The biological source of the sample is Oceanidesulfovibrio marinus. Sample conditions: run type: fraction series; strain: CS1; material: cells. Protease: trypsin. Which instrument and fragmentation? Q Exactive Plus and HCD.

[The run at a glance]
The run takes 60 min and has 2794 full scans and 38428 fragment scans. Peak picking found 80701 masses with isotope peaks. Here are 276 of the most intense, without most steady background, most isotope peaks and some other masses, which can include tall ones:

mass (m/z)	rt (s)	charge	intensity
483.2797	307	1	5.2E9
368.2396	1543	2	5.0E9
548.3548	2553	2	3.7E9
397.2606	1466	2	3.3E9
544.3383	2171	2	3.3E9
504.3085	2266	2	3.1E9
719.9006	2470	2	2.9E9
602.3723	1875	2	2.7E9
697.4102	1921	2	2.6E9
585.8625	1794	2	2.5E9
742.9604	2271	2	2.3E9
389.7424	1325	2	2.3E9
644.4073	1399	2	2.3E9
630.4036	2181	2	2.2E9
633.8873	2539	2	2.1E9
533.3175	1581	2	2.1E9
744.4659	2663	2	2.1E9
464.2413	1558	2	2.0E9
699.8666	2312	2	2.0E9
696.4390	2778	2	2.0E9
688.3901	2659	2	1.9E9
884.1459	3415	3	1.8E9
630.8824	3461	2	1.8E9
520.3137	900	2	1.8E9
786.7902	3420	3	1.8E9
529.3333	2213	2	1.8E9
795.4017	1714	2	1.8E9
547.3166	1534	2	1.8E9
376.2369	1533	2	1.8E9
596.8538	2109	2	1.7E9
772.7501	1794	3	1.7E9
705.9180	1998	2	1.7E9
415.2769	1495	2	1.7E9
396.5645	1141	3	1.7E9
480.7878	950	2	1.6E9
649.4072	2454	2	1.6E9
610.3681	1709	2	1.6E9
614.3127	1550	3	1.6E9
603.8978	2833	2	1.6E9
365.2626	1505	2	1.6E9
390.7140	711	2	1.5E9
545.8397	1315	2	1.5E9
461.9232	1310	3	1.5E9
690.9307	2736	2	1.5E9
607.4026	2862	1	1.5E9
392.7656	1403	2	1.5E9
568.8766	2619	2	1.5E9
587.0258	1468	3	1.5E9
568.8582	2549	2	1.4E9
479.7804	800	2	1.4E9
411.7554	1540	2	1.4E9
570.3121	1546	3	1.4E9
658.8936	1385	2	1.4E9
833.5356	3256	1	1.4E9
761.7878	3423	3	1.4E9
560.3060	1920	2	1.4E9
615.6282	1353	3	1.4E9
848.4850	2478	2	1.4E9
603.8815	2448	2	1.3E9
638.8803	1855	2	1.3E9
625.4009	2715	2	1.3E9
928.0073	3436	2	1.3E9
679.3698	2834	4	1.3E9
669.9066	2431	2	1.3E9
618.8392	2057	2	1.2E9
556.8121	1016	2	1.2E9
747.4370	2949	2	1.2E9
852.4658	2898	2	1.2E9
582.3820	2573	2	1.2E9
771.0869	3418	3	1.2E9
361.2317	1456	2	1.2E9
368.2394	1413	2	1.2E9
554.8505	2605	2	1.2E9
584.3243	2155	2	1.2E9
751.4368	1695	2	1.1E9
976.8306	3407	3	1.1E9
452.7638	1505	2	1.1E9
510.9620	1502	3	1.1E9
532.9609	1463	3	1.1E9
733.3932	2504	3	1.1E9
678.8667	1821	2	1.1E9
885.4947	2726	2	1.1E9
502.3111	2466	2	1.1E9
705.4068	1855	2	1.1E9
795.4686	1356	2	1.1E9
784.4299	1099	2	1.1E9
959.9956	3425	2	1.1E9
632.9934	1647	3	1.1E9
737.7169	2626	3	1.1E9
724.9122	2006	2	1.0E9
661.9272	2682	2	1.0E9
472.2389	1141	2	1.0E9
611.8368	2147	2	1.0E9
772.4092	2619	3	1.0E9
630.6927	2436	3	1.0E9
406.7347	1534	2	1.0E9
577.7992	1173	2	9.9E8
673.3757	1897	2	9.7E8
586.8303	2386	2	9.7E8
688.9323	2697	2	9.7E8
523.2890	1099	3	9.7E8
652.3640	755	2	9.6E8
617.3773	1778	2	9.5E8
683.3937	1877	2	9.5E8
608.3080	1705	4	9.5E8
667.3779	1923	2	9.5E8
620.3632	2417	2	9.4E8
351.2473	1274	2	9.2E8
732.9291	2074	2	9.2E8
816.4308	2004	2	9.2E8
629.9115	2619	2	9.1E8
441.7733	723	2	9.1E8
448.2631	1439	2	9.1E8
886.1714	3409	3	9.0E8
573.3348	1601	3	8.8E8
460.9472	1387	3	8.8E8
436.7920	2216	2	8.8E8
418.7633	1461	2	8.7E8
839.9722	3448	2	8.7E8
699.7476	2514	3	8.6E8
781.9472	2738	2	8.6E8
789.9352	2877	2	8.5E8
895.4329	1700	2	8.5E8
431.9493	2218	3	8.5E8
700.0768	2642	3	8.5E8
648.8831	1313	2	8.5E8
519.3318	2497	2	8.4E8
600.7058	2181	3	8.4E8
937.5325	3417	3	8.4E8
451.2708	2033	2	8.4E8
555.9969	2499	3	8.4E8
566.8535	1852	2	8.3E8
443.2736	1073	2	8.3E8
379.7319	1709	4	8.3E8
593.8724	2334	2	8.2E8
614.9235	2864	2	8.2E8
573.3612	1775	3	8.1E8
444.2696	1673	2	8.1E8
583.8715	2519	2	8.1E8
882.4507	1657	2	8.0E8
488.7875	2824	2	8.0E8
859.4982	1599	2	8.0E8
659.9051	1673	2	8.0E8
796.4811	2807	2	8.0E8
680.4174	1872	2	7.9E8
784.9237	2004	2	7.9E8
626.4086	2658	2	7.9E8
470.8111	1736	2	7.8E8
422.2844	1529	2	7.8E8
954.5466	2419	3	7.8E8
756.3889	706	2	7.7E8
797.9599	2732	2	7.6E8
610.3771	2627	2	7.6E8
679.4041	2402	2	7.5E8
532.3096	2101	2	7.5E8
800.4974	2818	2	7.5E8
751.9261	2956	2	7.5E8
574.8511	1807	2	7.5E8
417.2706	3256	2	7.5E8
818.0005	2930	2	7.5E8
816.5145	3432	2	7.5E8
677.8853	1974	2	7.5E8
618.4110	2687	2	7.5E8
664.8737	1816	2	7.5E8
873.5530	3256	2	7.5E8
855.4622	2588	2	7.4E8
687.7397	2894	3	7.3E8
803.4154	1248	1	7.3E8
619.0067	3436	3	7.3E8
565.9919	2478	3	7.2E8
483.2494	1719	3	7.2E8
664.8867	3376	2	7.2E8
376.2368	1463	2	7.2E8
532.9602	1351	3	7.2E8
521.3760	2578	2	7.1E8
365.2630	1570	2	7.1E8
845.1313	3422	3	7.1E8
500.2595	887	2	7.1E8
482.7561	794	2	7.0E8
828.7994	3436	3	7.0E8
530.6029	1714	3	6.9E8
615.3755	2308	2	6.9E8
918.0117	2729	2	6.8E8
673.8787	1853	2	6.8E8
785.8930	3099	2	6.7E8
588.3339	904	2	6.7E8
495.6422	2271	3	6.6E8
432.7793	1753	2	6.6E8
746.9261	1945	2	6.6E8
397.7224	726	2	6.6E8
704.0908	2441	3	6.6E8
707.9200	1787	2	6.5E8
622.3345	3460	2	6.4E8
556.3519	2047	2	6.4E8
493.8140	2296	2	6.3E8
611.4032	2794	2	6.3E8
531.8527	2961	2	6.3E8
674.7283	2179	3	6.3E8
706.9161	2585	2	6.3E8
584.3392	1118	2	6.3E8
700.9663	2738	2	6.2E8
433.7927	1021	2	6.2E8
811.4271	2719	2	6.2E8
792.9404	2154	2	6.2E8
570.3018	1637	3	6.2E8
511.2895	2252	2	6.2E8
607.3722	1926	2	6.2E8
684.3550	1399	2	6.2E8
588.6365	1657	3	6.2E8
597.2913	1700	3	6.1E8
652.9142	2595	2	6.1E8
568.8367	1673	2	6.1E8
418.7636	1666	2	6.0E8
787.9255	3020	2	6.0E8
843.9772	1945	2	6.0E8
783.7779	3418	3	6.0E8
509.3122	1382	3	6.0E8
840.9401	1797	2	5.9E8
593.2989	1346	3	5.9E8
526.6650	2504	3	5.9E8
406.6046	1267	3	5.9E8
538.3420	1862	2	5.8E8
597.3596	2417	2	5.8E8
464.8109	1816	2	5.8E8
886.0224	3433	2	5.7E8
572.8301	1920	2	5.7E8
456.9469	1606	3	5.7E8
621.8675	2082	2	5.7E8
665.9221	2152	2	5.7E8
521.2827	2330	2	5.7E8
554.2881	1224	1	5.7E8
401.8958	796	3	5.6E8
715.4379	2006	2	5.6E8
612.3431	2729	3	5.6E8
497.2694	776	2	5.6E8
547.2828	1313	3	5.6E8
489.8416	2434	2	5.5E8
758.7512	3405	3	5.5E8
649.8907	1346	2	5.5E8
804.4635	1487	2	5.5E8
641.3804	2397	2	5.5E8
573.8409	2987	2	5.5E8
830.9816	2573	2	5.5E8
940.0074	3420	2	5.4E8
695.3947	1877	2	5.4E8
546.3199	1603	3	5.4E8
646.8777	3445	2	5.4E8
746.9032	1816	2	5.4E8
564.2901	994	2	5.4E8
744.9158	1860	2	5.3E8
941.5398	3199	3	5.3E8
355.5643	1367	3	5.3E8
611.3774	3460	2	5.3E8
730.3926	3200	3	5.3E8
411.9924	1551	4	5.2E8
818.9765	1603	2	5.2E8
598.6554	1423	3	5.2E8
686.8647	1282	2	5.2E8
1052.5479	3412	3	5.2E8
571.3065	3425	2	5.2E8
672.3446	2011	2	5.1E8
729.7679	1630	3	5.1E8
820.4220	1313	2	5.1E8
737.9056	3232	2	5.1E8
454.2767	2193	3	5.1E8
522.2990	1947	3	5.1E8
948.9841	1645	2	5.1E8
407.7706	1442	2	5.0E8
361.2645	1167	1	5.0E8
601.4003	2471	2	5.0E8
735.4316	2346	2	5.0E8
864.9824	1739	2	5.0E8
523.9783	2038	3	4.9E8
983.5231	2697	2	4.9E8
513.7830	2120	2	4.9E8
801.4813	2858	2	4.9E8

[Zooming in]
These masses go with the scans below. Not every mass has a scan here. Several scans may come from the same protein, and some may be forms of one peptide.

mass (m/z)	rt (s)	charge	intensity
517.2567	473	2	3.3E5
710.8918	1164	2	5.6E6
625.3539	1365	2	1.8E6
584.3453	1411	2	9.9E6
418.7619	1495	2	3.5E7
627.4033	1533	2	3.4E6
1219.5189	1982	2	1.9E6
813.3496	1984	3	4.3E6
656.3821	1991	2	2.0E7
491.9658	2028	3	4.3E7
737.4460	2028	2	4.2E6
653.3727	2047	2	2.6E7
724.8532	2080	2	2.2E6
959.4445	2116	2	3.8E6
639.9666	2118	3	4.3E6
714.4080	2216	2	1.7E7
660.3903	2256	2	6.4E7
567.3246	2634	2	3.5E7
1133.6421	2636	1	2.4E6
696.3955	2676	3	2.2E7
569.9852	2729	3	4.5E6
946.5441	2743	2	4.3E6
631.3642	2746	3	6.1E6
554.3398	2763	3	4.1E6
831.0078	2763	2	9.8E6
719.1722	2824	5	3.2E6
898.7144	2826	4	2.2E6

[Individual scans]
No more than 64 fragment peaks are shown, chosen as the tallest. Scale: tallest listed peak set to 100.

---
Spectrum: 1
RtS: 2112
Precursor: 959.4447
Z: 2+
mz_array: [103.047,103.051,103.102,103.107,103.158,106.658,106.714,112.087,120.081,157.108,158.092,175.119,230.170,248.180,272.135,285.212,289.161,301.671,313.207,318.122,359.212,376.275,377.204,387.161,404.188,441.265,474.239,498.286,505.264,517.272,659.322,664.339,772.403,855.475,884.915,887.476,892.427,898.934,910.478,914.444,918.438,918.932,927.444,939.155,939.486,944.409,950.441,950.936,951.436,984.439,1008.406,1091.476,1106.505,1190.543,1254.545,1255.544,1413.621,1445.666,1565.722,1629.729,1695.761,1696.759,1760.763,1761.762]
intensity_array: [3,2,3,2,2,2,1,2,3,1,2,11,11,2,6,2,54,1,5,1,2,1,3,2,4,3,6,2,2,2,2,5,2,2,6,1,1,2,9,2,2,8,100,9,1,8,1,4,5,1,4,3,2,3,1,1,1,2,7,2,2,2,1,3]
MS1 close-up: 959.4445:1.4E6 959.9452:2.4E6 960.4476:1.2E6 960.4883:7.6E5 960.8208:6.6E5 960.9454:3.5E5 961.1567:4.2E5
Best candidate: (tmt)-M(ox)QGC(cam)GNDFVFIDNR (secure, 99%)
Source protein: Diaminopimelate epimerase (dapF, A0A6P1ZCQ3)
Annotated peaks: Imm-R-NH3 112.09; Imm-F 120.08; y1-H2O 157.11; y1-NH3 158.09; y1 175.12; cleaved tag 230.17; y2-NH3 272.14; y2 289.16; b1 377.20; y3-NH3 387.16; y3 404.19; b2-CH4SO 441.27; b3-CH4SO 498.29; b2 505.26; y4 517.27; y5 664.34; y7 910.48; prec-CH4SO 2+ 927.44; b7-CH4SO 944.41; prec-H2O 2+ 950.44; prec-NH3 2+ 950.94; prec-NH3 2+ iso1 951.44; b7 1008.41; b8-CH4SO 1091.48; b9-CH4SO 1190.54; b9 1254.55; b9 iso1 1255.54; y12 1413.62; b12-CH4SO 1565.72; b12 1629.73

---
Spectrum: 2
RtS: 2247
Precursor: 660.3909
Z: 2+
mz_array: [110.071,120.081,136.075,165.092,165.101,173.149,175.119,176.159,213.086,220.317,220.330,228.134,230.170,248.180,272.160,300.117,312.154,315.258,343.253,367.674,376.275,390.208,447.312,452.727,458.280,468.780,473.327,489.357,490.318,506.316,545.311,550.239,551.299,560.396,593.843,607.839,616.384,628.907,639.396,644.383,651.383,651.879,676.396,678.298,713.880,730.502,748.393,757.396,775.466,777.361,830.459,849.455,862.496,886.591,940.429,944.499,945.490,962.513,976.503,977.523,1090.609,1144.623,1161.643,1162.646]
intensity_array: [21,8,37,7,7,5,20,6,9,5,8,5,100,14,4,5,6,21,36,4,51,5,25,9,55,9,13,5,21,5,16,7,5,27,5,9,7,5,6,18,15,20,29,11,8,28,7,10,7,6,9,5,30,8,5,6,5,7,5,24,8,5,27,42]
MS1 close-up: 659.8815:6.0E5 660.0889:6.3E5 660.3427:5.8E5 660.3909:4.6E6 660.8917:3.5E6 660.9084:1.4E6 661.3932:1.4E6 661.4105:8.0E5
Best candidate: (tmt)-IDSVWNK(tmt) (secure, 99%)
Source protein: Menaquinone biosynthesis decarboxylase (E8L03_19460, A0ABX6NMV2)
Annotated peaks: cleaved tag 230.17; a1 315.26; b1 343.25; y1 376.28; b2 458.28; y2 490.32; b3 545.31; a4 616.38; b4 644.38; prec-H2O 2+ 651.38; prec-NH3 2+ 651.88; y3 676.40; y4 775.47; b5 830.46; y5 862.50; b6 944.50; y6 977.52

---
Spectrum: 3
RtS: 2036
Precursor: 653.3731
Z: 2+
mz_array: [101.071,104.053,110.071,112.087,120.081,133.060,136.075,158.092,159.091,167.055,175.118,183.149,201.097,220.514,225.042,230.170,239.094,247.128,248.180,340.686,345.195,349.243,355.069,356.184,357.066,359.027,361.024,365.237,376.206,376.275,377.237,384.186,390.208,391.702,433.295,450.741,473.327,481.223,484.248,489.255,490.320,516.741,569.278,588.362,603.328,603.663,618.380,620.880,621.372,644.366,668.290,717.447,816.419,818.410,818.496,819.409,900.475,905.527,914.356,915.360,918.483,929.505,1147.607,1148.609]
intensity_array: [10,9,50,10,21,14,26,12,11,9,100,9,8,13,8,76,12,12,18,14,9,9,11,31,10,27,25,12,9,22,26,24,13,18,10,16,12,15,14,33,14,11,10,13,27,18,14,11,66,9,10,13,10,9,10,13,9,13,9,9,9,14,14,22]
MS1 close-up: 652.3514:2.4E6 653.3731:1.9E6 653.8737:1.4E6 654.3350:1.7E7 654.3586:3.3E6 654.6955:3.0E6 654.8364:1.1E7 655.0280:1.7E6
Best candidate: (tmt)-FLQVTSPER (secure, 99%)
Source protein: Diaminopimelate epimerase (dapF, A0A6P1ZCQ3)
Annotated peaks: Imm-Q 101.07; Imm-R-NH3 112.09; Imm-F 120.08; y1-NH3 158.09; y1 175.12; cleaved tag 230.17; a1 349.24; b1 377.24; y3-NH3 384.19; b2 490.32; b3 618.38; prec-H2O 2+ 644.37; b4 717.45; y7 816.42; b5 818.50; b6 905.53; y8 929.51

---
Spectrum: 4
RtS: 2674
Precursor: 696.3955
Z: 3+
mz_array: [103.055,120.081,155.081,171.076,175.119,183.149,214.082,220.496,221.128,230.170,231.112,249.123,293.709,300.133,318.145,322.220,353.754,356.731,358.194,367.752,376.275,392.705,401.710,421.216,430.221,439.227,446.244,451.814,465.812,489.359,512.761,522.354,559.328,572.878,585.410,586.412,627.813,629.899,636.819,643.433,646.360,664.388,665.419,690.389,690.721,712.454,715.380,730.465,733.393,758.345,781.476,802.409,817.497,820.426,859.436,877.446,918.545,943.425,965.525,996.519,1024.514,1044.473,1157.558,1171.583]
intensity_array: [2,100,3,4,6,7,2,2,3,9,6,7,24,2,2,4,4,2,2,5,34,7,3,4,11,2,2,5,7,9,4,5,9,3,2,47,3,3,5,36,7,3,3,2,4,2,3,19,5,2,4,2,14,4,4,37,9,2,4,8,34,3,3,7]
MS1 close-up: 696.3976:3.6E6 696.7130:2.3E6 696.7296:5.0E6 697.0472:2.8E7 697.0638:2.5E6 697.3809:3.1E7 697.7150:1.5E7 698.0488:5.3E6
Best candidate: (tmt)-K(tmt)FPVLTNAFGSYER (secure, 99%)
Source protein: Menaquinone biosynthesis decarboxylase (E8L03_19460, A0ABX6NMV2)
Annotated peaks: Imm-F 120.08; y1 175.12; cleaved tag 230.17; b2 2+ 367.75; b4 2+ 465.81; b5 2+ 522.35; b6 2+ 572.88; b7 2+ 629.90; b8 2+ 665.42; prec-H2O 3+ 690.39; prec-NH3 3+ 690.72; y6 758.35; y8 943.43; y9 1044.47; y10 1157.56
Likely co-fragmented peptide: (tmt)-DTLSSSGFFTSSGPIK(tmt), 3+, precursor 697.05. Ions: y1 376.28; b2 446.24; y2 489.36; b3 559.33; y3 586.41; y4 643.43; b4 646.36; y5 730.47; b5 733.39; y6 817.50; b6 820.43; b7 877.45; y7 918.55; b8 1024.51; b9 1171.58

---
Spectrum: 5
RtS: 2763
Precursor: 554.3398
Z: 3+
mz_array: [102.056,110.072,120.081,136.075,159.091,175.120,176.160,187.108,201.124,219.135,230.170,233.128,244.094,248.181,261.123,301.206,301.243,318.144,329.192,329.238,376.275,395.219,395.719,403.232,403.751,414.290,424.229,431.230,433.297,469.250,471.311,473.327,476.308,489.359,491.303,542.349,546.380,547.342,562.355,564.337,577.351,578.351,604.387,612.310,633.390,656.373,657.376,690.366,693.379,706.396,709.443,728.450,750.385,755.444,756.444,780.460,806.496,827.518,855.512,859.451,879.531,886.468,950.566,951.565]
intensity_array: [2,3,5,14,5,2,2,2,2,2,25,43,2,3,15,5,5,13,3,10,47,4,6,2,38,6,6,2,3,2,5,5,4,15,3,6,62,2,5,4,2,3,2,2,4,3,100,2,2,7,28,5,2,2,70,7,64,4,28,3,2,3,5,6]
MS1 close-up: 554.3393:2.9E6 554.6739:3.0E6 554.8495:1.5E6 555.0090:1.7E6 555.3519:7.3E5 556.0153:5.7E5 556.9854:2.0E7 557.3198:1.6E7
Best candidate: (tmt)-ALGADVVPYGLK(tmt) (secure, 99%)
Source protein: Heterodisulfide reductase subunit B (E8L03_07130, A0ABX6NER2)
Annotated peaks: Imm-Y 136.08; cleaved tag 230.17; int. PY-CO 233.13; int. GAD 244.09; int. PY 261.12; b1 301.21; int. PYG 318.14; y1 376.28; y5 2+ 403.75; b2 414.29; int. PYGL 431.23; b3 471.31; y2 489.36; b4 542.35; y3 546.38; b5 657.38; y4 709.44; a6 728.45; b6 756.44; y5 806.50; a7 827.52; b7 855.51

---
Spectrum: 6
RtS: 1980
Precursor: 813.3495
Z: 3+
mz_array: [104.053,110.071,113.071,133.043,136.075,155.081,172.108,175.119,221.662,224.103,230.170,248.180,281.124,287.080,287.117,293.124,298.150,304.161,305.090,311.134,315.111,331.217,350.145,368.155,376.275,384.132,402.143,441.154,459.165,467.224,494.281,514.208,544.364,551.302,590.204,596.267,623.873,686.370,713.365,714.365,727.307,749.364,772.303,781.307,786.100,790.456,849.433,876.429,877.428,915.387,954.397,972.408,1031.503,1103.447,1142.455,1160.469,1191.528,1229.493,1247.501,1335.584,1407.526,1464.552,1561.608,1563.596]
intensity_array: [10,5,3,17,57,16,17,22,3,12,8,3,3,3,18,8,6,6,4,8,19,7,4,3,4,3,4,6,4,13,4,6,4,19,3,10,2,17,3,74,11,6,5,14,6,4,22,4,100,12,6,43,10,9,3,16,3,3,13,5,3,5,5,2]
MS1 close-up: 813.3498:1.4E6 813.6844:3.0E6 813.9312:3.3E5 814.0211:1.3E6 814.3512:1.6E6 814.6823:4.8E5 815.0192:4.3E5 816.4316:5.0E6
Best candidate: (tmt)-TYGYYPGC(cam)SGMGTSMEYER (secure, 99%)
Source protein: Heterodisulfide reductase subunit B (E8L03_07130, A0ABX6NER2)
Annotated peaks: Imm-M 104.05; Imm-C(cam) 133.04; Imm-Y 136.08; int. PG 155.08; y1 175.12; cleaved tag 230.17; int. GC(cam)S-H2O 287.08; y2 304.16; int. GC(cam)S 305.09; int. PGC(cam) 315.11; b1 331.22; int. PGC(cam)S 402.14; int. PGC(cam)SG 459.17; y3 467.22; b2 494.28; b3 551.30; int. PGC(cam)SGM 590.20; y4 596.27; a4 686.37; b4 714.37; y5 727.31; y14-H2O 2+ 772.30; y14 2+ 781.31; a5 849.43; b5 877.43; y7 915.39; y8-H2O 954.40; y8 972.41; b7 1031.50; y9 1103.45; y10-H2O 1142.46; y10 1160.47; b8 1191.53; y11-H2O 1229.49; y11 1247.50; b10 1335.58; y12 1407.53; y13 1464.55; y14 1561.61

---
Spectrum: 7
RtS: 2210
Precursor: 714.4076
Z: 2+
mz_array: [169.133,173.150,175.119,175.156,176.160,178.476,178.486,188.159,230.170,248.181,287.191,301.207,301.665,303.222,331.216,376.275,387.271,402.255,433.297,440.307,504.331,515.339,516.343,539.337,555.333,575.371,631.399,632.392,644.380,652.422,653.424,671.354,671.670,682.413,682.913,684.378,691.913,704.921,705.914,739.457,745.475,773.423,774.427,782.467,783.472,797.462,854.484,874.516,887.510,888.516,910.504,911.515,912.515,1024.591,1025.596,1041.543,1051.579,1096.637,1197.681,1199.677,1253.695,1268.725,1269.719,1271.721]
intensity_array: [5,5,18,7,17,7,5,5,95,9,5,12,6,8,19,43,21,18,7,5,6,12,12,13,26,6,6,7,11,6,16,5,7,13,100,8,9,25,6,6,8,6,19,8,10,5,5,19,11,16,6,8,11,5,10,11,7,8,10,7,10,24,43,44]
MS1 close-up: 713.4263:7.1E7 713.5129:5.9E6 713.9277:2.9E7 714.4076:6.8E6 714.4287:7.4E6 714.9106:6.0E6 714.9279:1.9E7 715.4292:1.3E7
Best candidate: (tmt)-ASGPEIAADVLR (probable, 90%)
Source protein: Sugar O-acetyltransferase (E8L03_04710, A0ABX6NCE3)
Annotated peaks: y1 175.12; cleaved tag 230.17; b1 301.21; y3 387.27; y6 644.38; b5 671.35; b9 1041.54; b11 1253.70

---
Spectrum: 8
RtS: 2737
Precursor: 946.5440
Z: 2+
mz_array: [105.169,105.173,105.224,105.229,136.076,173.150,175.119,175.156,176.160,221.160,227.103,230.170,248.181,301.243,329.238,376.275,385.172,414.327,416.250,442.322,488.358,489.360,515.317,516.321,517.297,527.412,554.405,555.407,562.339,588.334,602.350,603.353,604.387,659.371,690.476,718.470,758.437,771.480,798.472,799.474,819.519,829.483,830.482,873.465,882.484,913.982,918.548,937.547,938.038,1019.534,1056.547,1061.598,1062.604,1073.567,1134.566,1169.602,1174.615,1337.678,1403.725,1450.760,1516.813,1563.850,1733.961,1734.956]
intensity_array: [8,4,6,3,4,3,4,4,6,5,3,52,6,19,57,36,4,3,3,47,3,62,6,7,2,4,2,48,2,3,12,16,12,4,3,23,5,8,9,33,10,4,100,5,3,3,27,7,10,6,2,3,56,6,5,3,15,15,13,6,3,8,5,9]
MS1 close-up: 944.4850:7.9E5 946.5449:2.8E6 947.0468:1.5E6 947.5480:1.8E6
Best candidate: (tmt)-VLLYTQDPEDLK(tmt) (secure, 99%)
Source protein: O-antigen ligase family protein (E8L03_20195, A0ABX6NN92)
Annotated peaks: Imm-Y 136.08; int. PE 227.10; cleaved tag 230.17; a1 301.24; b1 329.24; y1 376.28; a2 414.33; b2 442.32; y2 489.36; a3 527.41; b3 555.41; y3 604.39; a4 690.48; b4 718.47; b5 819.52; y5 830.48; prec-NH3 2+ 938.04; y7-NH3 1056.55; b7 1062.60; y7 1073.57; y8 1174.62; y9 1337.68; b10 1403.73; y10 1450.76; b11 1516.81; y11 1563.85

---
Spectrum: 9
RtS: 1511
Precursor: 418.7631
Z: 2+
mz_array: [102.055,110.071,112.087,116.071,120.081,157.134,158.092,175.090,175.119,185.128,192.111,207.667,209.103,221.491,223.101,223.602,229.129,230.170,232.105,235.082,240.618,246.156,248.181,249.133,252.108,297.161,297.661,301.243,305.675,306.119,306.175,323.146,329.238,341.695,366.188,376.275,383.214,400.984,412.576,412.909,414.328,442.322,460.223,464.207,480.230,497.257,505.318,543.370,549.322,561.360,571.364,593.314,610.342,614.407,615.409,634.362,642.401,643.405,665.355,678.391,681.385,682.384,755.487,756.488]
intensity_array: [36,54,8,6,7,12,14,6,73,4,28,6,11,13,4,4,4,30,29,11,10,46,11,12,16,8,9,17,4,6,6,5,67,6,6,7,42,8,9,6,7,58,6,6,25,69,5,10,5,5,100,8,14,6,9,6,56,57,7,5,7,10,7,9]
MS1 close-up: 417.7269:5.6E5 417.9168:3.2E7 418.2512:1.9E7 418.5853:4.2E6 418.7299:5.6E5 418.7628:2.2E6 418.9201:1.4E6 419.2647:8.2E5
Best candidate: no reliable match
Part of the spectrum fits: (tmt)-VIEALNHAR, 3+, precursor 417.92. Ions: y1 175.12; y2 246.16; y3 383.21; b2 442.32; y4 497.26; b3 571.36; y5 610.34; b4 642.40; b5 755.49

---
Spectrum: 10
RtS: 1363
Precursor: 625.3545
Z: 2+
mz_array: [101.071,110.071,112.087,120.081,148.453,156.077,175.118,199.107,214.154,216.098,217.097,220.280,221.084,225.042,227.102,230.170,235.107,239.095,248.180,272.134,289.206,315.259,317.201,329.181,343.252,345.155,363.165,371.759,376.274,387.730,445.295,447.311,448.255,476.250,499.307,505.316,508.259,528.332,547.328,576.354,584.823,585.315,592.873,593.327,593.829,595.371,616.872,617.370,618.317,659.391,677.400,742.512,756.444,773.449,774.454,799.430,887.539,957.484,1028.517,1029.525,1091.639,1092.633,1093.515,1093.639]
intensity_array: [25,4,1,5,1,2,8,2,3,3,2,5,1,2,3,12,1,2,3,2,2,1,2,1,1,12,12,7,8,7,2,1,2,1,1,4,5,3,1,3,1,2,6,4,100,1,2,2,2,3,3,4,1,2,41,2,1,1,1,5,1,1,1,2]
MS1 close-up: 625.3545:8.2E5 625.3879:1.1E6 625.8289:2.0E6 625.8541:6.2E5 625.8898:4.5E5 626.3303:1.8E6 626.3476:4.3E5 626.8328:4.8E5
Best candidate: FSQIPTAEK(tmt) (secure, 99%)
Source protein: Ribosomal silencing factor RsfS (rsfS, A0A6P1ZH61)
Annotated peaks: Imm-Q 101.07; Imm-F 120.08; b2-H2O 217.10; cleaved tag 230.17; b2 235.11; int. SQI 329.18; b3-H2O 345.16; b3 363.17; y1 376.27; y5 2+ 387.73; a4 448.26; b4 476.25; y2 505.32; y3 576.35; y4-H2O 659.39; y4 677.40; y5-H2O 756.44; y5 774.45; y6 887.54

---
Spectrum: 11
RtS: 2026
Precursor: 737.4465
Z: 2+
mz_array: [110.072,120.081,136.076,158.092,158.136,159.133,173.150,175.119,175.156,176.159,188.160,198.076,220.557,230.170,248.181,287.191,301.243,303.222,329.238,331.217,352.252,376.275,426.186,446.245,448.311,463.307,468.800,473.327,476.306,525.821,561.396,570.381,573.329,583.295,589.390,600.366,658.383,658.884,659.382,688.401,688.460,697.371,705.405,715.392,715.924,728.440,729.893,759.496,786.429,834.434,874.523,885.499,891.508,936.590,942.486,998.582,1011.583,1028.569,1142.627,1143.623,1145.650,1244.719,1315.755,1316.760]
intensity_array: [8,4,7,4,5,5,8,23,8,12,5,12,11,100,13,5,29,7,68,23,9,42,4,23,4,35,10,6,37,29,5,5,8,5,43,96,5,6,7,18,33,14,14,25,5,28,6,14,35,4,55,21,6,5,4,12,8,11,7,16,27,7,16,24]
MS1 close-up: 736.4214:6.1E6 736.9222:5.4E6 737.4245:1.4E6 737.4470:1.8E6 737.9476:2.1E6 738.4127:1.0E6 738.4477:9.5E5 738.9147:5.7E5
Best candidate: (tmt)-VFLVADHSK(tmt) (secure, 99%)
Source protein: DeoR family transcriptional regulator (DQK91_16800, A0A6P1ZE29)
Annotated peaks: Imm-H 110.07; Imm-F 120.08; cleaved tag 230.17; a1 301.24; b1 329.24; y1 376.28; a2 448.31; y2 463.31; b2 476.31; a3 561.40; y8 2+ 573.33; b3 589.39; y3 600.37; b4 688.46; y4 715.39; prec-H2O 2+ 728.44; b5 759.50; y5 786.43; b6 874.52; y6 885.50; y7 998.58; b7 1011.58; y8 1145.65

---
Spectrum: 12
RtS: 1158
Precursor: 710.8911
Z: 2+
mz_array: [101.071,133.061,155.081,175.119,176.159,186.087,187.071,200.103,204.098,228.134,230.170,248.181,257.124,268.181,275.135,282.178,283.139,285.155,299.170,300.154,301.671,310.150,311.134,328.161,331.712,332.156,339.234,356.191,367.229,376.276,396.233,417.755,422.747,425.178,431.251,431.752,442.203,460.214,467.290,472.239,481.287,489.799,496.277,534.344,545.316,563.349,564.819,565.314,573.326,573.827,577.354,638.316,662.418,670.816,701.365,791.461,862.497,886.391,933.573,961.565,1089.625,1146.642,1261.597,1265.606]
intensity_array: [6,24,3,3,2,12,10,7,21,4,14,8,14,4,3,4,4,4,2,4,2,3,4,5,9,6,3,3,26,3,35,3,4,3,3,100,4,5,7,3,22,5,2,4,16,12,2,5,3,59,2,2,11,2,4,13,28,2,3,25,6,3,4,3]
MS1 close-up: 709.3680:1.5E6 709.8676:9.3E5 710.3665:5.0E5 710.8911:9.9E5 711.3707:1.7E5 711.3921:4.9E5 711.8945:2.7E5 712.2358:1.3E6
Best candidate: (tmt)-HPVVEAVQGAAN (secure, 99%)
Source protein: DNA mismatch repair protein MutS (mutS, A0A6P1ZJL9)
Annotated peaks: Imm-Q 101.07; y1 133.06; y2-H2O 186.09; y2-NH3 187.07; int. GAA 200.10; y2 204.10; int. VQ 228.13; cleaved tag 230.17; y3-H2O 257.12; y3 275.14; int. VQG 285.16; int. AVQ 299.17; int. VEA 300.15; int. QGAA 328.16; y4 332.16; a1 339.23; int. AVQG 356.19; b1 367.23; b6-H2O 2+ 422.75; b6 2+ 431.75; y5 460.21; b7 2+ 481.29; int. PVVEA 496.28; b8 2+ 545.32; b3 563.35; b9-H2O 2+ 564.82; b9-NH3 2+ 565.31; b9 2+ 573.83; b4 662.42; b5 791.46; b6 862.50; a7 933.57; b7 961.57; b8 1089.63; b9 1146.64

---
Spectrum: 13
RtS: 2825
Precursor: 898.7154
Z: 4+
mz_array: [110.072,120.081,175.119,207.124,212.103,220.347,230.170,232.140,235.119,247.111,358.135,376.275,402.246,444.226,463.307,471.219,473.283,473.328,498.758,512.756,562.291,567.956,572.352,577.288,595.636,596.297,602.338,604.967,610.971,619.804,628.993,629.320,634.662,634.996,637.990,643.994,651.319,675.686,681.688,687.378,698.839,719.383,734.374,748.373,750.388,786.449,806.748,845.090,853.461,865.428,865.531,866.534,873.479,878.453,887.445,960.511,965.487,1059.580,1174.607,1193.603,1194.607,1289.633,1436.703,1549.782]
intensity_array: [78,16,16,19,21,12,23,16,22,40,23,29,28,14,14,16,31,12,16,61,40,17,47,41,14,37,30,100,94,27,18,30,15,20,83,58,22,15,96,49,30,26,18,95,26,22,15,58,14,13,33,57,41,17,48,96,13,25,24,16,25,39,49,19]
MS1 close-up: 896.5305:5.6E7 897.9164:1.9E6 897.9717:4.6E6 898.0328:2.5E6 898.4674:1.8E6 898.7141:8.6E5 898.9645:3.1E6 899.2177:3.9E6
Best candidate: (tmt)-EYEVHHVDTGVPHTVLLFDDVSSVDVAGLGR (secure, 99%)
Source protein: Diaminopimelate epimerase (dapF, A0A6P1ZCQ3)
Annotated peaks: Imm-H 110.07; Imm-F 120.08; y1 175.12; int. PH-CO 207.12; cleaved tag 230.17; y2 232.14; int. PH 235.12; y4 402.25; b5 2+ 444.23; y5 473.28; b6 2+ 512.76; b7 2+ 562.29; y6 572.35; b13 3+ 577.29; b14 3+ 610.97; b8 2+ 619.80; b15 3+ 643.99; b3 651.32; b16 3+ 681.69; y7 687.38; b10 2+ 698.84; b17 3+ 719.38; b11 2+ 748.37; b4 750.39; y8 786.45; b19 3+ 806.75; b20 3+ 845.09; b13 2+ 865.43; y9 873.48; b5 887.45; y10 960.51; b15 2+ 965.49; y11 1059.58; y12 1174.61; y13 1289.63; y14 1436.70; y15 1549.78

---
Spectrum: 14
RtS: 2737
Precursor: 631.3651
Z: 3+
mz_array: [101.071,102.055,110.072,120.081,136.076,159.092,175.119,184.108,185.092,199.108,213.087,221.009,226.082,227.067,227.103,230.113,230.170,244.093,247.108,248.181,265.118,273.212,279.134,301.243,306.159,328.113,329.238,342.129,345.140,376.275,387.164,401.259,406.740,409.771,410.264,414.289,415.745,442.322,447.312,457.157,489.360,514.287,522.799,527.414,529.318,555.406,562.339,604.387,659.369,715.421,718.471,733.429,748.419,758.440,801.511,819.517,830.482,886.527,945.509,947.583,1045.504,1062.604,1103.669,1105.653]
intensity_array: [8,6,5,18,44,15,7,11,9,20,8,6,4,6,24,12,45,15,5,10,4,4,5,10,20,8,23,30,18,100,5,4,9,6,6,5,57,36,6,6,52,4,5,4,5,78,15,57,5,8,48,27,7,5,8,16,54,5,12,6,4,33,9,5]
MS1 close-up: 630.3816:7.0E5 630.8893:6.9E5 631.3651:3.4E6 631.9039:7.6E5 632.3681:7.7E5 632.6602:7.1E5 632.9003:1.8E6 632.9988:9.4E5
The same neutral mass as scan 8, in a different charge state and at about the same time. Recurring here: that scan's b3, b4, b5, b7, y1, y2, y3 and y5.
Best candidate: (tmt)-VLLYTQDPEDLK(tmt) (secure, 99%)
Source protein: O-antigen ligase family protein (E8L03_20195, A0ABX6NN92)
Annotated peaks: Imm-Q 101.07; Imm-E 102.06; Imm-Y 136.08; int. DP-CO 185.09; int. PE-CO 199.11; int. DP 213.09; int. PE 227.10; int. TQ 230.11; cleaved tag 230.17; int. QD 244.09; int. YT-H2O 247.11; int. YT 265.12; a1 301.24; b1 329.24; int. DPE 342.13; int. TQD 345.14; y1 376.28; y5-H2O 2+ 406.74; y5 2+ 415.75; b2 442.32; int. DPED 457.16; y2 489.36; a3 527.41; b3 555.41; y3 604.39; y4-H2O 715.42; b4 718.47; y4 733.43; b5-H2O 801.51; b5 819.52; y5 830.48; y6 945.51; b6 947.58; b7 1062.60

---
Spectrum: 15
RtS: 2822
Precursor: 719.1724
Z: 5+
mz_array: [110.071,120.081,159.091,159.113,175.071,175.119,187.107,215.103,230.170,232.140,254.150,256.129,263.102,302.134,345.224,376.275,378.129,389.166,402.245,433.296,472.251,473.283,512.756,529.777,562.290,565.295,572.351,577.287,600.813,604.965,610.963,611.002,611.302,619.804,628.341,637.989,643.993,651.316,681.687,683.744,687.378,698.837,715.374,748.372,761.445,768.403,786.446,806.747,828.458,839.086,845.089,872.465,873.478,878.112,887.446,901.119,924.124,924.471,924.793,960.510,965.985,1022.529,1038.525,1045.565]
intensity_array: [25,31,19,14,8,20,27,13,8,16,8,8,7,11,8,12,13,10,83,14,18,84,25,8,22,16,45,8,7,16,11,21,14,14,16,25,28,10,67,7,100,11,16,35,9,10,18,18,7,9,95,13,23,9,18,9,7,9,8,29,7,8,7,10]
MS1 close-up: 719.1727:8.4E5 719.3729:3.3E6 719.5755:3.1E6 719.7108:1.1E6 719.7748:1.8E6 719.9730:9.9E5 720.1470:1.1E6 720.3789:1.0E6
Same neutral mass as scan 13, in a different charge state and at about the same time. Shared peaks include scan 13's y2, y4, y5, y6, y7, y8, y9 and y10.
Best candidate: (tmt)-EYEVHHVDTGVPHTVLLFDDVSSVDVAGLGR (secure, 99%)
Source protein: Diaminopimelate epimerase (dapF, A0A6P1ZCQ3)
Annotated peaks: Imm-H 110.07; Imm-F 120.08; int. VS-CO 159.11; int. SS 175.07; y1 175.12; int. VS 187.11; int. VD 215.10; cleaved tag 230.17; y2 232.14; int. GVP 254.15; int. FD 263.10; int. DVS 302.13; y3 345.22; int. FDD 378.13; int. DVSS 389.17; y4 402.25; y5 473.28; b6 2+ 512.76; b7 2+ 562.29; y6 572.35; b13 3+ 577.29; b8 2+ 619.80; b15 3+ 643.99; b3 651.32; b16 3+ 681.69; y7 687.38; b10 2+ 698.84; b11 2+ 748.37; b18 3+ 768.40; y8 786.45; b19 3+ 806.75; b20 3+ 845.09; y17-H2O 2+ 872.47; y9 873.48; b21 3+ 878.11; b5 887.45; y10 960.51

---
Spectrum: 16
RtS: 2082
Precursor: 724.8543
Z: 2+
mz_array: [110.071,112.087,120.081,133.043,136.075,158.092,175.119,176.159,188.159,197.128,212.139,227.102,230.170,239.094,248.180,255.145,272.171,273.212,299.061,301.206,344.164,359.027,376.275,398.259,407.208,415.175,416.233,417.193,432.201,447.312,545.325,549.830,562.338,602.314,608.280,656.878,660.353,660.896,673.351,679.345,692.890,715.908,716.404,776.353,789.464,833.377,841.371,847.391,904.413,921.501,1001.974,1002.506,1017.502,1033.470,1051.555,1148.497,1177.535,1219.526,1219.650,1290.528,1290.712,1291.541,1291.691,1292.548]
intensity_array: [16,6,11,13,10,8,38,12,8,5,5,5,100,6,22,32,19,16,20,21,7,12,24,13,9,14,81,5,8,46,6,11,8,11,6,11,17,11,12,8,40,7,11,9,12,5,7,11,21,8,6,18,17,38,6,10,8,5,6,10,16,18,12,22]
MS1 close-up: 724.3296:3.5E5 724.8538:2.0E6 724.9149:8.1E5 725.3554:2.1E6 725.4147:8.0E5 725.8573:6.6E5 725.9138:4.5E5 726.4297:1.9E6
Best candidate: (tmt)-ADWAC(cam)AIC(cam)PR (secure, 99%)
Source protein: Diaminopimelate epimerase (dapF, A0A6P1ZCQ3)
Annotated peaks: Imm-R-NH3 112.09; Imm-C(cam) 133.04; y1-NH3 158.09; y1 175.12; cleaved tag 230.17; y2-NH3 255.15; y2 272.17; a1 273.21; b1 301.21; y3-NH3 415.18; b2 416.23; y3 432.20; b3 602.31; b4 673.35; y6 776.35; b5 833.38; y7 847.39; b6 904.41; b7 1017.50; y8 1033.47; y9 1148.50; b8 1177.54

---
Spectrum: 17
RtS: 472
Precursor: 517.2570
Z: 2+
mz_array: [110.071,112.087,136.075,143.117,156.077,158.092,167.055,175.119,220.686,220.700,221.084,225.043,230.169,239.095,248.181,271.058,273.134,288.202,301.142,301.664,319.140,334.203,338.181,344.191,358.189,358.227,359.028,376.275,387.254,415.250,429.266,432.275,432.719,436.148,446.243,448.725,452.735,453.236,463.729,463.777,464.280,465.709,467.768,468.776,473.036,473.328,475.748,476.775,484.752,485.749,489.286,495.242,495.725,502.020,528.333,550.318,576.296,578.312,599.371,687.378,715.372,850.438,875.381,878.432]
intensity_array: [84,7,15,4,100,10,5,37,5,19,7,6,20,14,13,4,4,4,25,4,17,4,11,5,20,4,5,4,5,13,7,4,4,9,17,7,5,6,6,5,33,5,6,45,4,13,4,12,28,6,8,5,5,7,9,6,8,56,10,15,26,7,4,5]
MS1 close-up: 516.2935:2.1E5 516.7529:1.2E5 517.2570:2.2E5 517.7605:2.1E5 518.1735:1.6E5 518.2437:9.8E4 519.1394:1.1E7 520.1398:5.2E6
Best candidate: (tmt)-GGAYHYH (favoured, 75%)
Source protein: Menaquinone biosynthesis decarboxylase (E8L03_19460, A0ABX6NMV2), if the peptide is right
Annotated peaks: Imm-H 110.07; Imm-Y 136.08; y1 156.08; cleaved tag 230.17; y2 319.14; b5 2+ 358.19; a3 387.25; b3 415.25; a4 550.32; b4 578.31; a5 687.38; b5 715.37; a6 850.44; b6 878.43

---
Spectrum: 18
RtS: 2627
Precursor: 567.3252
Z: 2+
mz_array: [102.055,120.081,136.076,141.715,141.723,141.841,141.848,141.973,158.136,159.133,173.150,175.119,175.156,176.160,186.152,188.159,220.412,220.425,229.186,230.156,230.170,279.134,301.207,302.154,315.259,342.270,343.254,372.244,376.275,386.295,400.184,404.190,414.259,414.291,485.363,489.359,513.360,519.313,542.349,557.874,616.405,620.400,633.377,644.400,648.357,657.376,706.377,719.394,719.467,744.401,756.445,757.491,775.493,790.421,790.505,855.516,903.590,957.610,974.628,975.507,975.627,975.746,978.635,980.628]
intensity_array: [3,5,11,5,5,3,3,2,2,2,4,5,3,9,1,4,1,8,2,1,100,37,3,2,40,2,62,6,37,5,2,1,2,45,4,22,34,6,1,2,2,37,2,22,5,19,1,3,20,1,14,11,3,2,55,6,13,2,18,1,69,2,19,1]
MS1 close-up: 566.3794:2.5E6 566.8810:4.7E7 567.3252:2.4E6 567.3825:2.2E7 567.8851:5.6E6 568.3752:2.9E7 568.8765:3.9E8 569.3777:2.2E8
Against scan 5, the neutral mass is about 527.36 Da lighter. Recurring here: scan 5's b1, b2, b4, b5, b6 and b7. Shifted by that mass: that scan's y5 to 279.13 (y2 here).
Best candidate: (tmt)-ALGADVVPY (secure, 98%)
Source protein: Heterodisulfide reductase subunit B (E8L03_07130, A0ABX6NER2)
Annotated peaks: Imm-Y 136.08; cleaved tag 230.17; y2 279.13; b1 301.21; a2 386.30; b2 414.29; b4 542.35; b5 657.38; b6 756.45; b7 855.52

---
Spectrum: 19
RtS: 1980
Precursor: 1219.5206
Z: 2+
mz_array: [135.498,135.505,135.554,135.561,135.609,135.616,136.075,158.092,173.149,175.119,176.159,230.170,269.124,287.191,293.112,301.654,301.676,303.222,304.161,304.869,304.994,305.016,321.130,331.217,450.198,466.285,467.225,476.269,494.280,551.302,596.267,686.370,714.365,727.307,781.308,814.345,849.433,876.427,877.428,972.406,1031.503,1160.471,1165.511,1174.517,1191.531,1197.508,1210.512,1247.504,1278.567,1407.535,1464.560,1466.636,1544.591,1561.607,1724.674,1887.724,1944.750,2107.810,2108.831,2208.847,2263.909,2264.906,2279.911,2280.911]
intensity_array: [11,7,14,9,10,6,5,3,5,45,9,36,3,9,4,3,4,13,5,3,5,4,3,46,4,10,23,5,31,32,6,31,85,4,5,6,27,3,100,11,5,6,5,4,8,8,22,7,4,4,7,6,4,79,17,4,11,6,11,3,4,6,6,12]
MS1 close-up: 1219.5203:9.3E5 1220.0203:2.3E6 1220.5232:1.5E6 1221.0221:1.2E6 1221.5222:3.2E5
Same neutral mass as scan 6, at another charge and at about the same time. Recurring here: scan 6's y5, y8, y10, y11, y12, y13, y14 and y14 2+.
Best candidate: (tmt)-TYGYYPGC(cam)SGMGTSMEYER (secure, 99%)
Source protein: Heterodisulfide reductase subunit B (E8L03_07130, A0ABX6NER2)
Annotated peaks: Imm-Y 136.08; y1-NH3 158.09; y1 175.12; cleaved tag 230.17; int. EY 293.11; a1 303.22; y2 304.16; b1 331.22; y3-NH3 450.20; a2 466.29; y3 467.23; b2-H2O 476.27; b2 494.28; b3 551.30; y4 596.27; a4 686.37; b4 714.37; y5 727.31; y14 2+ 781.31; y6 814.35; a5 849.43; b5 877.43; y8 972.41; b7 1031.50; y10 1160.47; b8 1191.53; prec-H2O 2+ 1210.51; y11 1247.50; b9 1278.57; y12 1407.54; y13 1464.56; b11 1466.64; y14-NH3 1544.59; y14 1561.61; y15 1724.67; y16 1887.72; y17 1944.75; y18 2107.81; b18 2263.91; b18 iso1 2264.91

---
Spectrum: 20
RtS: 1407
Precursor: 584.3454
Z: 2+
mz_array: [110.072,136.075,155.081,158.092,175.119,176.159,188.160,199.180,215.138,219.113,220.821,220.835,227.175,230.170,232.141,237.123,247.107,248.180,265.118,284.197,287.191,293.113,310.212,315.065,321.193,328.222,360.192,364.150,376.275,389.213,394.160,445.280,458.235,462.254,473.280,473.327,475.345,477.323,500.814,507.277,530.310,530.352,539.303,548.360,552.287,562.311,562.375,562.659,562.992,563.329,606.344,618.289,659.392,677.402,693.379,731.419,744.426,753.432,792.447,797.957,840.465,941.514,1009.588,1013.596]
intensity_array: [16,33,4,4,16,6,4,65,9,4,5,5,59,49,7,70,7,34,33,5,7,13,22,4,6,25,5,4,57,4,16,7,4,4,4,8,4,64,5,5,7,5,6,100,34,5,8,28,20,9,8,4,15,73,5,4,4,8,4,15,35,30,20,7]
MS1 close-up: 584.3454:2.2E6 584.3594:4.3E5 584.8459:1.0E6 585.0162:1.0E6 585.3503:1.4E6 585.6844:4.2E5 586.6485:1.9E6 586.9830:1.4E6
Best candidate: unidentified
Part of the spectrum fits: (tmt)-GGYVSVK(tmt), 2+, precursor 584.36. Ions: y1 376.28; y2 475.35; b3 507.28; y3 562.38; b4 606.34; b5 693.38; b6 792.45

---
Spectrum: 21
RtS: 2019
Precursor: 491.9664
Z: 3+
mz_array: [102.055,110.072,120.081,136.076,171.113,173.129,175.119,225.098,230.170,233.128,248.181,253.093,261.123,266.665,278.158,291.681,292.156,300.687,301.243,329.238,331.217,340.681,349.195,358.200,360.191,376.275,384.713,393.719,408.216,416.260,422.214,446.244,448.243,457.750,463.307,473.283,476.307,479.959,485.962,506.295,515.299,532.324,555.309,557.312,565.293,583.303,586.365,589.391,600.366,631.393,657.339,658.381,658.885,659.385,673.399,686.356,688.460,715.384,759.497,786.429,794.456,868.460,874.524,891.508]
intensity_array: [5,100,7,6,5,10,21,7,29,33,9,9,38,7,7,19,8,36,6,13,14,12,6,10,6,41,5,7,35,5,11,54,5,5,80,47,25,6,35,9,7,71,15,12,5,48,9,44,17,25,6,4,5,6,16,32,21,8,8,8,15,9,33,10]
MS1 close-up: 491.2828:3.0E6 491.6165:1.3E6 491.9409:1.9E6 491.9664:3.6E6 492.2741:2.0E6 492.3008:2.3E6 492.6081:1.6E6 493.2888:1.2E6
Same neutral mass as scan 11, at another charge and at about the same time. Recurring here: scan 11's b3, b4, b5, b6, y1, y2, y3 and y5.
Best candidate: (tmt)-VFLVADHSK(tmt) (secure, 99%)
Source protein: DeoR family transcriptional regulator (DQK91_16800, A0A6P1ZE29)
Annotated peaks: Imm-H 110.07; Imm-F 120.08; int. VA 171.11; int. HS 225.10; cleaved tag 230.17; int. DH 253.09; y3-H2O 2+ 291.68; y3 2+ 300.69; a1 301.24; b1 329.24; y4-H2O 2+ 349.20; y4 2+ 358.20; y1 376.28; y5-H2O 2+ 384.71; y5 2+ 393.72; y2 463.31; b2 476.31; prec-H2O 3+ 485.96; b7 2+ 506.30; b3 589.39; y3 600.37; b4 688.46; b5 759.50; y5 786.43; b6 874.52
Likely co-fragmented peptide: (tmt)-TPEEISIGAVAR, 3+, precursor 491.28. Ions: y1 175.12; y4 416.26; y5 473.28; b3 557.31; y6 586.37; y7 673.40; b4 686.36

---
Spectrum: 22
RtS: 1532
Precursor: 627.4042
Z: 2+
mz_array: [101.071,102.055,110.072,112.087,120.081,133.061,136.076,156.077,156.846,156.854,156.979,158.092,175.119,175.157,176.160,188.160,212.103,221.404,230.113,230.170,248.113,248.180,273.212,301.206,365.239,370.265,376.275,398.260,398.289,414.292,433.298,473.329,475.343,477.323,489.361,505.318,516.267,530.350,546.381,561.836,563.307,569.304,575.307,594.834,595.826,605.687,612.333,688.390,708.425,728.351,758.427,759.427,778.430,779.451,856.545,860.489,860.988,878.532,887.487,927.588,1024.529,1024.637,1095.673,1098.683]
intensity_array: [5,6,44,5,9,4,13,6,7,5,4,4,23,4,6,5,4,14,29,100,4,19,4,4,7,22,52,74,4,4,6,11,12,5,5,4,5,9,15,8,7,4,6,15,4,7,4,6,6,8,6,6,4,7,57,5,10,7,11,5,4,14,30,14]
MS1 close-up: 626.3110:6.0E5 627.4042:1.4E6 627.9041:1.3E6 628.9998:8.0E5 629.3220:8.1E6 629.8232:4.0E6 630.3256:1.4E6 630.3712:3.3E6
Best candidate: (tmt)-PAPGGVAVK(tmt) (secure, 98%)
Source protein: Heterodisulfide reductase subunit B (E8L03_07130, A0ABX6NER2)
Annotated peaks: int. PGG 212.10; cleaved tag 230.17; a2 370.27; y1 376.28; b2 398.26; y2 475.34; y3 546.38; b6 708.43; y7 856.55; b8 878.53; y8 927.59

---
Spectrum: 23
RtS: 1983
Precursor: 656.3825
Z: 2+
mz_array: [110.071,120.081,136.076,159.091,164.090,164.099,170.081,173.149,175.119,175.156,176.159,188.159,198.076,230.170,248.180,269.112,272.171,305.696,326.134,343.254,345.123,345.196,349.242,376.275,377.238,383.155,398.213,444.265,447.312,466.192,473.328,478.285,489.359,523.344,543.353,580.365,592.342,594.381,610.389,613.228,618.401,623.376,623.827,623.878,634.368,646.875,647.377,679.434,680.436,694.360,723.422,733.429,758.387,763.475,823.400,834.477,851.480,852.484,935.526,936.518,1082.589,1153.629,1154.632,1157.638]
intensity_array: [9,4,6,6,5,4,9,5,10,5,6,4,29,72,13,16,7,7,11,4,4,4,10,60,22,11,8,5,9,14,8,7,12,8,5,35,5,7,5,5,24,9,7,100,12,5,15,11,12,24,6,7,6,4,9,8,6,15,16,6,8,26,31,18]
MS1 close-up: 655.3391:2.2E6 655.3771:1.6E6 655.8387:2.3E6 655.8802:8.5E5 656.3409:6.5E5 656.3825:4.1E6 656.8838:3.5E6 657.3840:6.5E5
Best candidate: (tmt)-FTTDELK(tmt) (secure, 99%)
Source protein: DNA mismatch repair protein MutS (mutS, A0A6P1ZJL9)
Annotated peaks: Imm-F 120.08; cleaved tag 230.17; a1 349.24; y1 376.28; b1 377.24; b2 478.29; y2 489.36; y3 618.40; prec-H2O 2+ 647.38; b4 694.36; y4 733.43; b5 823.40; y5 834.48; y6 935.53

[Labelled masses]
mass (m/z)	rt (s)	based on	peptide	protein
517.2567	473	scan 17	(tmt)-GGAYHYH (uncertain)	Menaquinone biosynthesis decarboxylase (A0ABX6NMV2), if the peptide is right
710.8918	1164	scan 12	(tmt)-HPVVEAVQGAAN	mutS
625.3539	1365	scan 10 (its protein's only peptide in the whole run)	FSQIPTAEK(tmt)	rsfS (rests on one peptide)
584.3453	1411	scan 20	unknown	-
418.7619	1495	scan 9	unknown	-
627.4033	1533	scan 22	(tmt)-PAPGGVAVK(tmt)	Heterodisulfide reductase subunit B (A0ABX6NER2)
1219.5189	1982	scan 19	(tmt)-TYGYYPGC(cam)SGMGTSMEYER	Heterodisulfide reductase subunit B (A0ABX6NER2)
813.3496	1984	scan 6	(tmt)-TYGYYPGC(cam)SGMGTSMEYER	Heterodisulfide reductase subunit B (A0ABX6NER2)
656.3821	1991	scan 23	(tmt)-FTTDELK(tmt)	mutS
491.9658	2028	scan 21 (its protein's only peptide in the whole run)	(tmt)-VFLVADHSK(tmt)	DeoR family transcriptional regulator (A0A6P1ZE29) (rests on one peptide)
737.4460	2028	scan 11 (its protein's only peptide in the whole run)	(tmt)-VFLVADHSK(tmt)	DeoR family transcriptional regulator (A0A6P1ZE29) (rests on one peptide)
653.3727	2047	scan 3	(tmt)-FLQVTSPER	dapF
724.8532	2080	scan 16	(tmt)-ADWAC(cam)AIC(cam)PR	dapF
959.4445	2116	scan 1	(tmt)-M(ox)QGC(cam)GNDFVFIDNR	dapF
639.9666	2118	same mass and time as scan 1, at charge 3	(tmt)-M(ox)QGC(cam)GNDFVFIDNR	dapF
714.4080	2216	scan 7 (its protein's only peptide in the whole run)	(tmt)-ASGPEIAADVLR	Sugar O-acetyltransferase (A0ABX6NCE3) (rests on one peptide)
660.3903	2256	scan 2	(tmt)-IDSVWNK(tmt)	Menaquinone biosynthesis decarboxylase (A0ABX6NMV2)
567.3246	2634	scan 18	(tmt)-ALGADVVPY	Heterodisulfide reductase subunit B (A0ABX6NER2)
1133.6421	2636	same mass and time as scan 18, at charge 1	(tmt)-ALGADVVPY	Heterodisulfide reductase subunit B (A0ABX6NER2)
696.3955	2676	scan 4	(tmt)-K(tmt)FPVLTNAFGSYER	Menaquinone biosynthesis decarboxylase (A0ABX6NMV2)
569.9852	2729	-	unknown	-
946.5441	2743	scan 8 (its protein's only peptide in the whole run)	(tmt)-VLLYTQDPEDLK(tmt)	O-antigen ligase family protein (A0ABX6NN92) (rests on one peptide)
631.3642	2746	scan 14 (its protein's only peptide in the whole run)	(tmt)-VLLYTQDPEDLK(tmt)	O-antigen ligase family protein (A0ABX6NN92) (rests on one peptide)
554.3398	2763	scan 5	(tmt)-ALGADVVPYGLK(tmt)	Heterodisulfide reductase subunit B (A0ABX6NER2)
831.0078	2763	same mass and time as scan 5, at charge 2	(tmt)-ALGADVVPYGLK(tmt)	Heterodisulfide reductase subunit B (A0ABX6NER2)
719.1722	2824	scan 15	(tmt)-EYEVHHVDTGVPHTVLLFDDVSSVDVAGLGR	dapF
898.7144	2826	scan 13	(tmt)-EYEVHHVDTGVPHTVLLFDDVSSVDVAGLGR	dapF

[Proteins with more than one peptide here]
- Scans 1, 3, 13, 15 and 16: 4 peptides of Diaminopimelate epimerase (dapF, A0A6P1ZCQ3). These scans cover residues 1-14, 24-33, 134-164 and 181-189 of its 269 residues.
- Scans 2 and 4: 2 peptides of Menaquinone biosynthesis decarboxylase (E8L03_19460, A0ABX6NMV2). These scans cover residues 56-69 and 472-478 of its 495 residues. Scan 17 may belong here too.
- Scans 5, 6, 18, 19 and 22: 4 peptides of Heterodisulfide reductase subunit B (E8L03_07130, A0ABX6NER2). These scans cover residues 6-24, 112-120 and 180-191 of its 298 residues.
- Scans 12 and 23: 2 peptides of DNA mismatch repair protein MutS (mutS, A0A6P1ZJL9). These scans cover residues 510-516 and 594-605 of its 896 residues.